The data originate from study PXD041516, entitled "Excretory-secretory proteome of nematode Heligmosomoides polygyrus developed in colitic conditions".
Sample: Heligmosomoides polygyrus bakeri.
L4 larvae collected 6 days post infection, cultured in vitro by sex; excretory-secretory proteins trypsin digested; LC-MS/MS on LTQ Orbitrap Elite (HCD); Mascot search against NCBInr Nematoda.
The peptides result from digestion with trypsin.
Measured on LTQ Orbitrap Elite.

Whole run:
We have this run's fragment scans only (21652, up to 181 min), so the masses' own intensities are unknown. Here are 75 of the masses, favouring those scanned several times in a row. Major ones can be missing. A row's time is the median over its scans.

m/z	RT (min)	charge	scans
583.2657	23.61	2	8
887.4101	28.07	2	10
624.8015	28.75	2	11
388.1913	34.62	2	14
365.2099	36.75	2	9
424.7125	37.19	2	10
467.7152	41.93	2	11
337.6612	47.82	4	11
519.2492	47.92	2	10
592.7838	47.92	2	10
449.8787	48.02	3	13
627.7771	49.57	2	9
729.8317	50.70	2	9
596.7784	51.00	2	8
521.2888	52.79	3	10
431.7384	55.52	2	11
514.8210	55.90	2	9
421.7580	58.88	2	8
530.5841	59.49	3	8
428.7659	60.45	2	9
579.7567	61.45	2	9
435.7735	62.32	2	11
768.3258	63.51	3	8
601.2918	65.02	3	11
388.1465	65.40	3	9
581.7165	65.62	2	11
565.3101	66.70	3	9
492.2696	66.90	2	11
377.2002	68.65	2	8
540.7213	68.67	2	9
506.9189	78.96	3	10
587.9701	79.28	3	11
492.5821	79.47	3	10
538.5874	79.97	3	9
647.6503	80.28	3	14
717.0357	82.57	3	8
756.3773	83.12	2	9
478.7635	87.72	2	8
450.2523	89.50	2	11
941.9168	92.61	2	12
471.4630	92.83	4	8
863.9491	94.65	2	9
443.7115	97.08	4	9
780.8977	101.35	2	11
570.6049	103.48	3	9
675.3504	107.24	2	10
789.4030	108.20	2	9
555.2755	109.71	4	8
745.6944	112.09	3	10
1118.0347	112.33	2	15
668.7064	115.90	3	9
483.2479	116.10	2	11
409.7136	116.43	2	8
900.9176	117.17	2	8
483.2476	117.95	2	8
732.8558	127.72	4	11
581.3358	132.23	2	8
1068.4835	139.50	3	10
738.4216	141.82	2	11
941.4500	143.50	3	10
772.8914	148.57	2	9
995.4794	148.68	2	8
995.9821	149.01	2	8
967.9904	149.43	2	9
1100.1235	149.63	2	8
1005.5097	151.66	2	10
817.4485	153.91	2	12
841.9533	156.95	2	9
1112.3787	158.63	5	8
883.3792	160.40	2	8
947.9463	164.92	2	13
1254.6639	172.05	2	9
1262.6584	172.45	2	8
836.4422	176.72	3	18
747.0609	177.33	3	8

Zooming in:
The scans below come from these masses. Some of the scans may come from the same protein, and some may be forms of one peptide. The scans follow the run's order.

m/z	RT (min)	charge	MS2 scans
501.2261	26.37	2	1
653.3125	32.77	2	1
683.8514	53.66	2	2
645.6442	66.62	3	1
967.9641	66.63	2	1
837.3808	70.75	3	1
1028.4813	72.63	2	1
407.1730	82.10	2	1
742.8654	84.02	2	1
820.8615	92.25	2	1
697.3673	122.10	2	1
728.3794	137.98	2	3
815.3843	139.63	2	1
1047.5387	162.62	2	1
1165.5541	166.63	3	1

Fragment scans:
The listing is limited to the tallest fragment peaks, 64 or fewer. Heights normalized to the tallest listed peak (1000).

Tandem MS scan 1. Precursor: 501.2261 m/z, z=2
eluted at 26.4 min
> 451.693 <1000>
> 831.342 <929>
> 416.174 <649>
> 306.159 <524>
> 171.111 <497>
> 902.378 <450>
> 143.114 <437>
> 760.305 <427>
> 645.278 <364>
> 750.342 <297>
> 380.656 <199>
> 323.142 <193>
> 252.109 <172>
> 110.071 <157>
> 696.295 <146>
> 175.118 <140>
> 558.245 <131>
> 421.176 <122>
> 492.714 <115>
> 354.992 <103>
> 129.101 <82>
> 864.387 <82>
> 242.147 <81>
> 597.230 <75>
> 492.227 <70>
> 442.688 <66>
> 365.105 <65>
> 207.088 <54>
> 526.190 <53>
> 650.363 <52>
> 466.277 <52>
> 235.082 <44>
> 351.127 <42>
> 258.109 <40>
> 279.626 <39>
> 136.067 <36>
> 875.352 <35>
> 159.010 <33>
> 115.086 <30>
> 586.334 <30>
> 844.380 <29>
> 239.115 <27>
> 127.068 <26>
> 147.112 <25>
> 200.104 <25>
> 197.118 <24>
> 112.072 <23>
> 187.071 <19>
Matches:
1. VAADSHDMR 99%
Source protein: KH_dom_type_1 domain-containing protein (A0A8L8Q7T5)
Peak identities:
110.07: imm(H)
171.11: b2
175.12: y1
187.07: int(AD)
242.15: b3
258.11: int(AAD)
279.63: y4++
306.16: y2
323.14: y5++
380.66: y6++
416.17: y7++
442.69: y8-H2O++
451.69: y8++
492.23: precursor-H2O++
492.71: precursor-NH3++
558.25: y4
645.28: y5
696.30: b7
760.31: y6
831.34: y7
902.38: y8

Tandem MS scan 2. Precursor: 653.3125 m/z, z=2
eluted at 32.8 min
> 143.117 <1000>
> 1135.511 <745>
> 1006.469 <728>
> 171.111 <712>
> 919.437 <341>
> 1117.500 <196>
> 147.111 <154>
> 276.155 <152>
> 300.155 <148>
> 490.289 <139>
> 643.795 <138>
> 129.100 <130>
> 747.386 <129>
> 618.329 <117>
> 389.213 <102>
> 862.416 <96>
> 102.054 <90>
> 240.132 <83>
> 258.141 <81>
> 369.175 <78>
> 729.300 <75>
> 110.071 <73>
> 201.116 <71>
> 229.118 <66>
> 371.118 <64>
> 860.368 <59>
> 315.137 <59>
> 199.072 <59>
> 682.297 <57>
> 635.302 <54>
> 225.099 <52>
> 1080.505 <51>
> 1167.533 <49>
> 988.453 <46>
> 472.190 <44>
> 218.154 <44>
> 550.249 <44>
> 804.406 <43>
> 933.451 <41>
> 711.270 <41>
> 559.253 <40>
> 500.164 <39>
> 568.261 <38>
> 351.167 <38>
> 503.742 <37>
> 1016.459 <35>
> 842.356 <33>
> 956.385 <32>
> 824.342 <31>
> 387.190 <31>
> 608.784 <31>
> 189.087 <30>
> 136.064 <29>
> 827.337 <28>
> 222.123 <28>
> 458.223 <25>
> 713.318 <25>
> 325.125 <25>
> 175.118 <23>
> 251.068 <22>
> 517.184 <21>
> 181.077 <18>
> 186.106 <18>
Matches:
1. AVESGDEQTIEK 99%
Source protein: KH_dom_type_1 domain-containing protein (A0A8L8Q7T5)
Peak identities:
102.05: imm(E)
143.12: a2
147.11: y1
171.11: b2
229.12: int(VE)
258.14: y2-H2O
276.16: y2
300.16: b3
369.18: b4-H2O
387.19: b4
490.29: y4
503.74: y9++
559.25: y10-H2O++
568.26: y10++
608.78: y11-H2O++
747.39: y6
862.42: y7
919.44: y8
988.45: y9-H2O
1006.47: y9
1117.50: y10-H2O
1135.51: y10

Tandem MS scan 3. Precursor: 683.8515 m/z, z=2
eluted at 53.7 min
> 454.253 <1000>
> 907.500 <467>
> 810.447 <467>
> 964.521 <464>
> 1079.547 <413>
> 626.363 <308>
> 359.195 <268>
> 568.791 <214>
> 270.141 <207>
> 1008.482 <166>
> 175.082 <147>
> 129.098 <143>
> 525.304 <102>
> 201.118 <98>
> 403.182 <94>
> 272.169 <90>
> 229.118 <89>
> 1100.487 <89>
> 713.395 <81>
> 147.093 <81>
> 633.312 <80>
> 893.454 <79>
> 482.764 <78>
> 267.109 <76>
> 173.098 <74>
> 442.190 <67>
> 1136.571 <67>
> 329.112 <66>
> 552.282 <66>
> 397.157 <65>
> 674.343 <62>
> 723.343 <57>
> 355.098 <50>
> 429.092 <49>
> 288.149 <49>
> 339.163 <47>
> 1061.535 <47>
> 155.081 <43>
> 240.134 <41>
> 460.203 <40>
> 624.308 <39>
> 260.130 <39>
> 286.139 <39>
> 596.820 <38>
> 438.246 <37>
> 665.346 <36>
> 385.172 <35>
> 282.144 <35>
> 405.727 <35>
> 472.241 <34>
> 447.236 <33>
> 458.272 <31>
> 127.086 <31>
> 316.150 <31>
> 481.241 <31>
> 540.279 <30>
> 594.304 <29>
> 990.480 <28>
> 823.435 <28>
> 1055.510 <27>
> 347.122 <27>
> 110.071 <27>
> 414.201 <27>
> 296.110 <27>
Matches:
1. SSIDGPPSPAVSPR 99%
Source protein: KH_dom_type_1 domain-containing protein (A0A8L8Q7T5)
Peak identities:
127.09: int(GP-CO)
155.08: int(GP)
229.12: int(ID)
272.17: y2
282.14: int(PPS)
286.14: int(IDG)
316.15: int(SID)
385.17: b4-H2O
403.18: b4
405.73: y8++
442.19: b5-H2O
454.25: y9++
458.27: y4
460.20: b5
482.76: y10++
540.28: y11++
596.82: y12++
626.36: y6
713.40: y7
810.45: y8
907.50: y9
964.52: y10
990.48: b11-H2O
1061.54: y11-H2O
1079.55: y11

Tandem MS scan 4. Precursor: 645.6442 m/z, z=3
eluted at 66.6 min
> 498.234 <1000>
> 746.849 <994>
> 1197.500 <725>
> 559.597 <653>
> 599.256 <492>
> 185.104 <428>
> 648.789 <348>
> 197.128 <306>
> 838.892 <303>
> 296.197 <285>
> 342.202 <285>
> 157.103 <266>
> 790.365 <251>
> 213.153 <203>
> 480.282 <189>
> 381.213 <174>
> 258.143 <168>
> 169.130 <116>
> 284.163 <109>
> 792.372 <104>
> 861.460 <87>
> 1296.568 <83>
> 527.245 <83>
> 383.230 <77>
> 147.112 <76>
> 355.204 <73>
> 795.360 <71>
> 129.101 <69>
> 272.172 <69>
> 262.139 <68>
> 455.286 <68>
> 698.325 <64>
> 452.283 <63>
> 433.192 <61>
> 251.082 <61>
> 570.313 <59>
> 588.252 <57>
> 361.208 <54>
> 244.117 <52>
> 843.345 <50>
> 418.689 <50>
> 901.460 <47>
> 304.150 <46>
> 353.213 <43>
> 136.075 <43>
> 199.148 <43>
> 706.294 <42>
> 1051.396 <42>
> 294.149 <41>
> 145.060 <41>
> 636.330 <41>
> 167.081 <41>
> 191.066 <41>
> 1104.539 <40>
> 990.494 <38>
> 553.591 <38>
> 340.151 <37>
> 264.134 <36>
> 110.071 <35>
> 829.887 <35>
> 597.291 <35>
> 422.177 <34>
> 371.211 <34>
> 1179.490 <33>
Matches:
1. SGLPSPVVPEQHDDDVDK selected as M+1 99%
Source protein: KH_dom_type_1 domain-containing protein (A0A8L8Q7T5)
Peak identities:
110.07: imm(H)
129.10: y1-H2O
145.06: b2
147.11: y1
197.13: int(PV)
258.14: b3
262.14: y2
284.16: int(SPV)
296.20: int(PVV)
361.21: y3
381.21: int(PSPV)
383.23: int(SPVV)
422.18: y7++
480.28: int(PSPVV)
559.60: y15+++
597.29: y16+++
599.26: y10++
648.79: y11++
698.33: y12++
706.29: y6
746.85: y13++
790.37: y14++
829.89: y15-H2O++
838.89: y15++
843.35: y7
1179.49: y10-H2O
1197.50: y10
1296.57: y11

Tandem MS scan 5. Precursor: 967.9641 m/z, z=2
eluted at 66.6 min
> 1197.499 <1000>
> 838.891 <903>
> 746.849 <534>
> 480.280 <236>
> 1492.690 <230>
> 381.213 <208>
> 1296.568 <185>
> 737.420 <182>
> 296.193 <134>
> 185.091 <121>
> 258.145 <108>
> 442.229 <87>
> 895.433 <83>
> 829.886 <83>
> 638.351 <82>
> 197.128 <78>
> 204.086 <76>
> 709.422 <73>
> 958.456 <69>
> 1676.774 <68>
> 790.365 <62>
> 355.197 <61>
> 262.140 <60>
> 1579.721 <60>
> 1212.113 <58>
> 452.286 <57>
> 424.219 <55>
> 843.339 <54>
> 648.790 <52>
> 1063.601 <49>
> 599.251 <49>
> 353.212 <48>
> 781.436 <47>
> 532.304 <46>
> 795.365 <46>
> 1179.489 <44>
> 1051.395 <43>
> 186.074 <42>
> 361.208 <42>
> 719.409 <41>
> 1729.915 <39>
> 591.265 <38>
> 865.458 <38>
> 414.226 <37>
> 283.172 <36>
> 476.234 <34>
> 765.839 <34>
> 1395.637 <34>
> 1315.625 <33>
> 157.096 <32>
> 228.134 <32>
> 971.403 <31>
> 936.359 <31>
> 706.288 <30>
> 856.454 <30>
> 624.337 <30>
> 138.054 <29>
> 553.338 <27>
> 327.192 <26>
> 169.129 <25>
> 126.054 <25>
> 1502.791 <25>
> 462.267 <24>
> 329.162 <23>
Matches:
1. SGLPSPVVPEQHDDDVDK selected as M+1 99%
Source protein: KH_dom_type_1 domain-containing protein (A0A8L8Q7T5)
Peak identities:
157.10: int(PS-CO)
185.09: int(PS)
197.13: int(PV)
258.15: b3
262.14: y2
355.20: b4
361.21: y3
381.21: int(PSPV)
424.22: b5-H2O
442.23: b5
476.23: y4
480.28: int(PSPVV)
591.27: y5
599.25: y10++
638.35: b7
648.79: y11++
706.29: y6
709.42: a8
719.41: b8-H2O
737.42: b8
746.85: y13++
790.37: y14++
829.89: y15-H2O++
838.89: y15++
843.34: y7
895.43: y16++
958.46: precursor-H2O++
971.40: y8
1179.49: y10-H2O
1197.50: y10
1296.57: y11
1395.64: y12
1492.69: y13
1579.72: y14
1676.77: y15

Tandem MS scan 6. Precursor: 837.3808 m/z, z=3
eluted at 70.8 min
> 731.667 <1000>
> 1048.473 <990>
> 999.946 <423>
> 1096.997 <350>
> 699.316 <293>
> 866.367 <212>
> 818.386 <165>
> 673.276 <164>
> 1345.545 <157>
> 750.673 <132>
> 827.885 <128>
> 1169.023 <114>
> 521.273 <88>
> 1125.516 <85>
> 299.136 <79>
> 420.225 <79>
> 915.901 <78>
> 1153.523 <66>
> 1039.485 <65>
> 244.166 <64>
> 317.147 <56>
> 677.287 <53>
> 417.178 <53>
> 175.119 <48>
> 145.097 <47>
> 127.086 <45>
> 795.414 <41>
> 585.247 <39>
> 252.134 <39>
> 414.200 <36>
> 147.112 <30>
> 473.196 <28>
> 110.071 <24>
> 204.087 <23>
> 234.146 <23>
Matches:
1. ATSGPPPAVADSLPSSEHMASDNDR selected as M+1 90%
Source protein: KH_dom_type_1 domain-containing protein (A0A8L8Q7T5)
Peak identities:
110.07: imm(H)
145.10: a2
175.12: y1
252.13: int(GPP)
299.14: b4-H2O
317.15: b4
414.20: b5
473.20: y8++
673.28: y12++
677.29: y6
750.67: y22+++
866.37: y16++
915.90: y17++
999.95: y19++
1048.47: y20++
1097.00: y21++
1125.52: y22++
1169.02: y23++
1345.55: y12

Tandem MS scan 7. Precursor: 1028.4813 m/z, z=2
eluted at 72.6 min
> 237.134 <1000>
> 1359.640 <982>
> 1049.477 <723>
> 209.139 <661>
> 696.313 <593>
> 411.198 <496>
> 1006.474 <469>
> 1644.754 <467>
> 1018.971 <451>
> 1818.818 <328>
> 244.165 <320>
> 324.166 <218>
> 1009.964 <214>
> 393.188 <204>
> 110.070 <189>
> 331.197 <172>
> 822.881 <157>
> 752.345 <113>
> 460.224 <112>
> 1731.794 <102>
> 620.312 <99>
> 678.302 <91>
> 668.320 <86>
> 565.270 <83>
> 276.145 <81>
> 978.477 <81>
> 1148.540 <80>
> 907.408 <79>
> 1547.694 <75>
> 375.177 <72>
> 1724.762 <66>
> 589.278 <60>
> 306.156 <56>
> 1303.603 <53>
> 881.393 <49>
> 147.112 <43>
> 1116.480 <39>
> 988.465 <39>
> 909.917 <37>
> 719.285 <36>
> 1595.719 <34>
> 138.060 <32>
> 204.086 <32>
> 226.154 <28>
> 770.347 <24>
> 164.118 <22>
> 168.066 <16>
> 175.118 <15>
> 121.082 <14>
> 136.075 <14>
Matches:
1. HVSSPGMPNVPAEYEESPK selected as M+1 99%
Source protein: KH_dom_type_1 domain-containing protein (A0A8L8Q7T5)
Peak identities:
110.07: imm(H)
136.08: imm(Y)
147.11: y1
209.14: a2
226.15: y2-H2O
237.13: b2
244.17: y2
306.16: b3-H2O
324.17: b3
331.20: y3
393.19: b4-H2O
411.20: b4
565.27: b6
589.28: y5
668.32: a7
678.30: b7-H2O
696.31: b7
719.29: int(PAEYEE)
752.35: y6
822.88: y15++
881.39: y7
907.41: b9
909.92: y17++
978.48: a10
988.47: b10-H2O
1006.47: b10
1018.97: precursor-H2O++
1049.48: y9
1148.54: y10
1303.60: b13
1359.64: y12
1547.69: y14
1595.72: b15
1644.75: y15
1724.76: b16
1731.79: y16
1818.82: y17

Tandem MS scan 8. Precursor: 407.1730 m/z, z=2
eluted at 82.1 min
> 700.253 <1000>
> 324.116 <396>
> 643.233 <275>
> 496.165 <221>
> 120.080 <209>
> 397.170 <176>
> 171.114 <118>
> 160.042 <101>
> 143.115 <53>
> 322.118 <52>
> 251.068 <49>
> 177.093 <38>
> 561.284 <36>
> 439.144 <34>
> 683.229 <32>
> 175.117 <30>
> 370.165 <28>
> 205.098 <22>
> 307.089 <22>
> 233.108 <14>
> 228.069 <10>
Matches:
1. IGFGDC[+45.9877]R 99%
Source protein: Fumarylacetoacetase (HPBE_LOCUS13719, A0A3P8DN73)
Peak identities:
120.08: imm(F)
143.12: a2
171.11: b2
175.12: y1
205.10: int(GF)
307.09: y2-NH3
322.12: y5++
324.12: y2
439.14: y3
496.17: y4
643.23: y5
683.23: y6-NH3
700.25: y6

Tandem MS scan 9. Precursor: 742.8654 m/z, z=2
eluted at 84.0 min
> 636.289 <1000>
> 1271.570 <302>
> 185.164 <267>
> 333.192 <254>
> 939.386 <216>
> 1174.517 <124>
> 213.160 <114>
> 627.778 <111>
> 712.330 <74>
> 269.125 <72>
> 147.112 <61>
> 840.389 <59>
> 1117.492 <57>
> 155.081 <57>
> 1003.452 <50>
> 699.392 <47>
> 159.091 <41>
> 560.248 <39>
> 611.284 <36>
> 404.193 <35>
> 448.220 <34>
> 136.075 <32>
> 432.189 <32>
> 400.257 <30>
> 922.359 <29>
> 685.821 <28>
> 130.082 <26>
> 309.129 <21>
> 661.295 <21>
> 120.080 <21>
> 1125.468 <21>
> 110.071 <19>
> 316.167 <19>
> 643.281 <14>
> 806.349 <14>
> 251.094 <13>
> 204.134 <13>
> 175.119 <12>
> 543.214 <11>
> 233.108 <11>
Matches:
1. IVPGNYQTYDWK selected as M+1 99%
Source protein: FAS1 domain-containing protein (HPBE_LOCUS697, A0A183F3F4)
Peak identities:
136.08: imm(Y)
147.11: y1
155.08: int(PG)
159.09: imm(W)
185.16: a2
213.16: b2
269.13: int(PGN)
316.17: y2-NH3
333.19: y2
432.19: int(PGNY)
448.22: y3
560.25: int(PGNYQ)
611.28: y4
627.78: y10-NH3++
636.29: y10++
661.30: int(PGNYQT)
685.82: y11++
712.33: y5
840.39: y6
1003.45: y7
1117.49: y8
1174.52: y9
1271.57: y10

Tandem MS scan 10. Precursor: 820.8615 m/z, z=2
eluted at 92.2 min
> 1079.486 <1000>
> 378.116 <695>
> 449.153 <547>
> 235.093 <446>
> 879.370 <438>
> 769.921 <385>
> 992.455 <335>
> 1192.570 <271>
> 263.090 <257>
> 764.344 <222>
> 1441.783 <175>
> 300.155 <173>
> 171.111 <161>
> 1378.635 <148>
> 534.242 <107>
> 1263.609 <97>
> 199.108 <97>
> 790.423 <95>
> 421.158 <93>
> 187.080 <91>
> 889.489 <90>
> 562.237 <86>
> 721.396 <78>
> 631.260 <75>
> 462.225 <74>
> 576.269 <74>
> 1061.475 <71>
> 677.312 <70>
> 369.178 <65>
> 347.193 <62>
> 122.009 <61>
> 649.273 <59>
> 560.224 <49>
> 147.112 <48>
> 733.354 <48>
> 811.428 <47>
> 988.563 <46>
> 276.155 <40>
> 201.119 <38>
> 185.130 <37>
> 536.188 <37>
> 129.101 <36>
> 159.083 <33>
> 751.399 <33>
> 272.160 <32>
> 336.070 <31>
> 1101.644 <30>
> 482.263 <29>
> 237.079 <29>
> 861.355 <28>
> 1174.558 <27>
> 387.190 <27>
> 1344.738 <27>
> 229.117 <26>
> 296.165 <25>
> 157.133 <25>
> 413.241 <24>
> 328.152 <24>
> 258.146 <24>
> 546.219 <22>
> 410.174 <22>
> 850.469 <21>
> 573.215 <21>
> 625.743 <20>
Matches:
1. C[+45.9877]LDALSLDSTNDAEK 99%
Source protein: KH_dom_type_1 domain-containing protein (A0A8L8Q7T5)
Peak identities:
122.01: a1
129.10: y1-H2O
147.11: y1
157.13: int(AL-CO)
185.13: int(AL)
229.12: int(LD)
235.09: a2
258.15: y2-H2O
263.09: b2
272.16: int(ALS)
276.16: y2
300.16: int(LDA)
347.19: y3
378.12: b3
387.19: int(DALS)
413.24: int(LDAL)
421.16: a4
449.15: b4
462.23: y4
534.24: a5
562.24: b5
576.27: y5
631.26: b6-H2O
649.27: b6
677.31: y6
764.34: y7
861.36: y8-H2O
879.37: y8
992.46: y9
1061.48: y10-H2O
1079.49: y10
1174.56: y11-H2O
1192.57: y11
1263.61: y12
1378.64: y13

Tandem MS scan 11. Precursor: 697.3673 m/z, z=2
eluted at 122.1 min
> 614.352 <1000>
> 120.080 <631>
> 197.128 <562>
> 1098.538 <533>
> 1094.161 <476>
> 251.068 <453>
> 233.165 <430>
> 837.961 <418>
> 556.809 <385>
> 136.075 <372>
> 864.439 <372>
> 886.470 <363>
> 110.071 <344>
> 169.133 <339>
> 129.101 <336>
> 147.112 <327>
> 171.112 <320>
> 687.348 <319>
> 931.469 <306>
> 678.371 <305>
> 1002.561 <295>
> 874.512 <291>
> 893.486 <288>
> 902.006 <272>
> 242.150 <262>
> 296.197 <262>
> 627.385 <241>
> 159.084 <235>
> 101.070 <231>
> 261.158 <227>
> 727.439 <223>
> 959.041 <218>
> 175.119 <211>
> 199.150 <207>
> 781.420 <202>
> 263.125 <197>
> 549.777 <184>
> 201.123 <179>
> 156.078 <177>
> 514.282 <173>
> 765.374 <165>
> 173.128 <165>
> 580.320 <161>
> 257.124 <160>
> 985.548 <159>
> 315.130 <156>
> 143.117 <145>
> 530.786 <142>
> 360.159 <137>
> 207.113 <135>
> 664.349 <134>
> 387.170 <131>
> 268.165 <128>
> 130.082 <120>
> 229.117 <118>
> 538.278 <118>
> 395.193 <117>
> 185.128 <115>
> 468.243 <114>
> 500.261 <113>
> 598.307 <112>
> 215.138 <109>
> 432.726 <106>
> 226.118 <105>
Matches: not identified

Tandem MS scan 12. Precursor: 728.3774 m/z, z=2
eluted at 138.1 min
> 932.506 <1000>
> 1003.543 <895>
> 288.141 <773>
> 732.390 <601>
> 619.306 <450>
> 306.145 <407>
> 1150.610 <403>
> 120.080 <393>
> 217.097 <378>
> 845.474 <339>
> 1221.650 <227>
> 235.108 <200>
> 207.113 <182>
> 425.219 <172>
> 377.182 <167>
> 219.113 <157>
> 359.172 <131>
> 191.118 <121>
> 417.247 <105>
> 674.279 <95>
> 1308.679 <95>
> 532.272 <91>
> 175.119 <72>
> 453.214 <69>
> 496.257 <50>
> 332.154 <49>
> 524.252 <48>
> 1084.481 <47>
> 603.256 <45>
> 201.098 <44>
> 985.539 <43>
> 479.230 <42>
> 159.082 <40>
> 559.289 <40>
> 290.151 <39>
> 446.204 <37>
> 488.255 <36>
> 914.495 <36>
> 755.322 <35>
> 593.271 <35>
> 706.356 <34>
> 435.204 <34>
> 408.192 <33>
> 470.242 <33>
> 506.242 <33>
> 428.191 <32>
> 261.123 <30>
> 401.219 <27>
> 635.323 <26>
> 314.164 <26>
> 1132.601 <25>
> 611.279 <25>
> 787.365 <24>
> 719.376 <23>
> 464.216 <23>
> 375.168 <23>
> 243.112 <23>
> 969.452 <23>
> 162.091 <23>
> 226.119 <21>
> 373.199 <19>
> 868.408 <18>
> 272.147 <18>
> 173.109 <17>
Matches:
1. FSAFASLLSDELR 99%
Source protein: FAS1 domain-containing protein (HPBE_LOCUS697, A0A183F3F4)
Peak identities:
120.08: imm(F)
175.12: y1
191.12: int(AF-CO)
207.11: a2
217.10: b2-H2O
219.11: int(AF)
235.11: b2
290.15: int(AFA)
306.15: b3
377.18: int(SAFA)
417.25: y3
425.22: a4
435.20: b4-H2O
453.21: b4
496.26: a5
506.24: b5-H2O
524.25: b5
532.27: y4
593.27: b6-H2O
611.28: b6
619.31: y5
706.36: b7-H2O
719.38: precursor-H2O++
732.39: y6
845.47: y7
914.50: y8-H2O
932.51: y8
985.54: y9-H2O
1003.54: y9
1132.60: y10-H2O
1150.61: y10
1221.65: y11
1308.68: y12

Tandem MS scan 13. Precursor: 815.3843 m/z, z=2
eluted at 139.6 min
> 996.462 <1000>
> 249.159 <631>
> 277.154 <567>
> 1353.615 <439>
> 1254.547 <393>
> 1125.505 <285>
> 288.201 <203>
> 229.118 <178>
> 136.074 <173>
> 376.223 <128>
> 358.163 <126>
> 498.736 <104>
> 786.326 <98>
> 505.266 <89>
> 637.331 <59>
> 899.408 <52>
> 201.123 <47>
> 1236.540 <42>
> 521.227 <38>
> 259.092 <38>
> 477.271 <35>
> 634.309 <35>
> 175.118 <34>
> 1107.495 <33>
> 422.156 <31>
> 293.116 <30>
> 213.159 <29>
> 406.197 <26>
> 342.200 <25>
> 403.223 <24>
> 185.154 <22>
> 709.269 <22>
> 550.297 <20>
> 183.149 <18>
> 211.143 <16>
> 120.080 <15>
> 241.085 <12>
Matches:
1. YIVEEPLC[+45.9877]SFDLR 99%
Source protein: FAS1 domain-containing protein (HPBE_LOCUS697, A0A183F3F4)
Peak identities:
120.08: imm(F)
136.07: imm(Y)
175.12: y1
183.15: int(PL-CO)
201.12: int(VE-CO)
211.14: int(PL)
213.16: int(IV)
229.12: int(VE)
249.16: a2
259.09: int(EE)
277.15: b2
288.20: y2
342.20: int(IVE)
358.16: int(VEE)
376.22: b3
477.27: a4
498.74: y8++
505.27: b4
550.30: y4
634.31: b5
637.33: y5
709.27: int(PLC[+45.9877]SFD)
786.33: y6
899.41: y7
996.46: y8
1107.50: y9-H2O
1125.51: y9
1236.54: y10-H2O
1254.55: y10
1353.62: y11

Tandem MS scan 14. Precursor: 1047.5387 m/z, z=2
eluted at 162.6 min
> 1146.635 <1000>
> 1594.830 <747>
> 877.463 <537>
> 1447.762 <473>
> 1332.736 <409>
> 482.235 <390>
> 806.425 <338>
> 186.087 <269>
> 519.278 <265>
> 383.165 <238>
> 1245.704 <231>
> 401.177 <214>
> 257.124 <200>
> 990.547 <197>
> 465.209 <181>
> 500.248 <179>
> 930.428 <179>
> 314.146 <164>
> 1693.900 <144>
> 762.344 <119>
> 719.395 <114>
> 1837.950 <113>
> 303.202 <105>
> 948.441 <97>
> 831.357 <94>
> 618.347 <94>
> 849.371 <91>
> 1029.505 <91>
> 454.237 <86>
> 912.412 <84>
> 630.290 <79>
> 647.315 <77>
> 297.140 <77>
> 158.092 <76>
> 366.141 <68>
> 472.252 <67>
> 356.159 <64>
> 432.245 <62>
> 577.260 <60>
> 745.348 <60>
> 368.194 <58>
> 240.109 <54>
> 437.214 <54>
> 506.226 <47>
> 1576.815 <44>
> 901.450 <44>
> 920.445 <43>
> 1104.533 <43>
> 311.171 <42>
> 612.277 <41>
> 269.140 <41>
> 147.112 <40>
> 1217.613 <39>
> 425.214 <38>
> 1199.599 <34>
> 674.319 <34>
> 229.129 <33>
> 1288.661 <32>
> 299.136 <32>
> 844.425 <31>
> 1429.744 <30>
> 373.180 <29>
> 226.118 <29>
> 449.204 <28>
Matches:
1. NAAGSVFDSVVGLASTVSEGVK 99%
Source protein: KH_dom_type_1 domain-containing protein (A0A8L8Q7T5)
Peak identities:
147.11: y1
158.09: a2
186.09: b2
229.13: a3
257.12: b3
303.20: y3
314.15: b4
373.18: a5
383.17: b5-H2O
401.18: b5
432.25: y4
449.20: int(SVFD)
472.25: a6
482.24: b6-H2O
500.25: b6
519.28: y5
618.35: y6
630.29: b7-NH3
647.32: b7
719.40: y7
762.34: b8
806.43: y8
831.36: b9-H2O
849.37: b9
877.46: y9
920.45: a10
930.43: b10-H2O
948.44: b10
990.55: y10
1029.51: b11-H2O
1104.53: b12
1146.64: y12
1199.60: b13-H2O
1217.61: b13
1245.70: y13
1288.66: b14
1332.74: y14
1429.74: y15-H2O
1447.76: y15
1576.82: y16-H2O
1594.83: y16
1693.90: y17
1837.95: y19

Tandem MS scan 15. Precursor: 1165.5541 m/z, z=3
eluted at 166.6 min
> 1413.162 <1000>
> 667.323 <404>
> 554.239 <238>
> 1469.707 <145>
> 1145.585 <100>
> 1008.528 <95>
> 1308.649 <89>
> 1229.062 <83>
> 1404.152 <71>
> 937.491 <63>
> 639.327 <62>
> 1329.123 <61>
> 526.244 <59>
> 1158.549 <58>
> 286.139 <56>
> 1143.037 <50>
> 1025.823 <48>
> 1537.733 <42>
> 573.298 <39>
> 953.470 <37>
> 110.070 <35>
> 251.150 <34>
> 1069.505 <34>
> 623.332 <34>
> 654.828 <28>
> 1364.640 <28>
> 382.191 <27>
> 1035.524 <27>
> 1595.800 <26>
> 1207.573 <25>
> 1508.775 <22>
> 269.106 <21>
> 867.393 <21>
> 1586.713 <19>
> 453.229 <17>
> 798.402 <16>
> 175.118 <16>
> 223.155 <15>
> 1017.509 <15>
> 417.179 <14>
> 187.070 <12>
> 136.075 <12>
Matches:
1. DAVMHLPASIGDYTDFYSSIYHATNVGIMFR selected as M+3 99%
Source protein: Fumarylacetoacetase (HPBE_LOCUS13719, A0A3P8DN73)
Peak identities:
110.07: imm(H)
136.08: imm(Y)
175.12: y1
187.07: b2
223.16: int(HL-CO)
251.15: int(HL)
269.11: int(MH)
286.14: b3
382.19: int(MHL)
417.18: b4
453.23: y3
526.24: a5
554.24: b5
573.30: y10++
623.33: y5
639.33: a6
654.83: y11++
667.32: b6
798.40: y14++
867.39: b16++
937.49: y8
953.47: y16++
1008.53: y9
1017.51: b10-H2O
1035.52: b10
1069.51: y28+++
1143.04: y19++
1145.59: y10
1158.55: precursor-H2O+++
1207.57: b12
1229.06: y21++
1308.65: y11
1329.12: y23++
1364.64: y24++
1404.15: y25-H2O++
1413.16: y25++
1469.71: y26++
1508.78: y13
1586.71: b15
1595.80: y14

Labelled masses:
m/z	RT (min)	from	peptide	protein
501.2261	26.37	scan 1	VAADSHDMR	KH_dom_type_1 domain-containing protein (A0A8L8Q7T5)
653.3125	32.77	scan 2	AVESGDEQTIEK	KH_dom_type_1 domain-containing protein (A0A8L8Q7T5)
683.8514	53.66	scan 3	SSIDGPPSPAVSPR	KH_dom_type_1 domain-containing protein (A0A8L8Q7T5)
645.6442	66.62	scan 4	SGLPSPVVPEQHDDDVDK selected as M+1	KH_dom_type_1 domain-containing protein (A0A8L8Q7T5)
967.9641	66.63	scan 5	SGLPSPVVPEQHDDDVDK selected as M+1	KH_dom_type_1 domain-containing protein (A0A8L8Q7T5)
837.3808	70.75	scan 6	ATSGPPPAVADSLPSSEHMASDNDR selected as M+1	KH_dom_type_1 domain-containing protein (A0A8L8Q7T5)
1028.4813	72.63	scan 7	HVSSPGMPNVPAEYEESPK selected as M+1	KH_dom_type_1 domain-containing protein (A0A8L8Q7T5)
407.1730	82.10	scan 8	IGFGDC[+45.9877]R	Fumarylacetoacetase (A0A3P8DN73)
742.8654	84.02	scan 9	IVPGNYQTYDWK selected as M+1	FAS1 domain-containing protein (A0A183F3F4)
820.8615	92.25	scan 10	C[+45.9877]LDALSLDSTNDAEK	KH_dom_type_1 domain-containing protein (A0A8L8Q7T5)
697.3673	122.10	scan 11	unknown	-
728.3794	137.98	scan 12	FSAFASLLSDELR	FAS1 domain-containing protein (A0A183F3F4)
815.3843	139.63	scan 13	YIVEEPLC[+45.9877]SFDLR	FAS1 domain-containing protein (A0A183F3F4)
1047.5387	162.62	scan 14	NAAGSVFDSVVGLASTVSEGVK	KH_dom_type_1 domain-containing protein (A0A8L8Q7T5)
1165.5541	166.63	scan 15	DAVMHLPASIGDYTDFYSSIYHATNVGIMFR selected as M+3	Fumarylacetoacetase (A0A3P8DN73)

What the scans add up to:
- Scans 1, 2, 3, 4, 5, 6, 7, 10 and 14: 8 peptides of KH_dom_type_1 domain-containing protein (A0A8L8Q7T5). These scans cover residues 55-66, 257-270, 291-352, 513-527, 572-593 and 652-660 of its 802 residues.
- Scans 8 and 15: 2 peptides of Fumarylacetoacetase (HPBE_LOCUS13719, A0A3P8DN73). These scans cover residues 82-112 and 372-378 of its 385 residues.
- Scans 9, 12 and 13: 3 peptides of FAS1 domain-containing protein (HPBE_LOCUS697, A0A183F3F4). These scans cover residues 210-221, 312-324 and 628-640 of its 718 residues.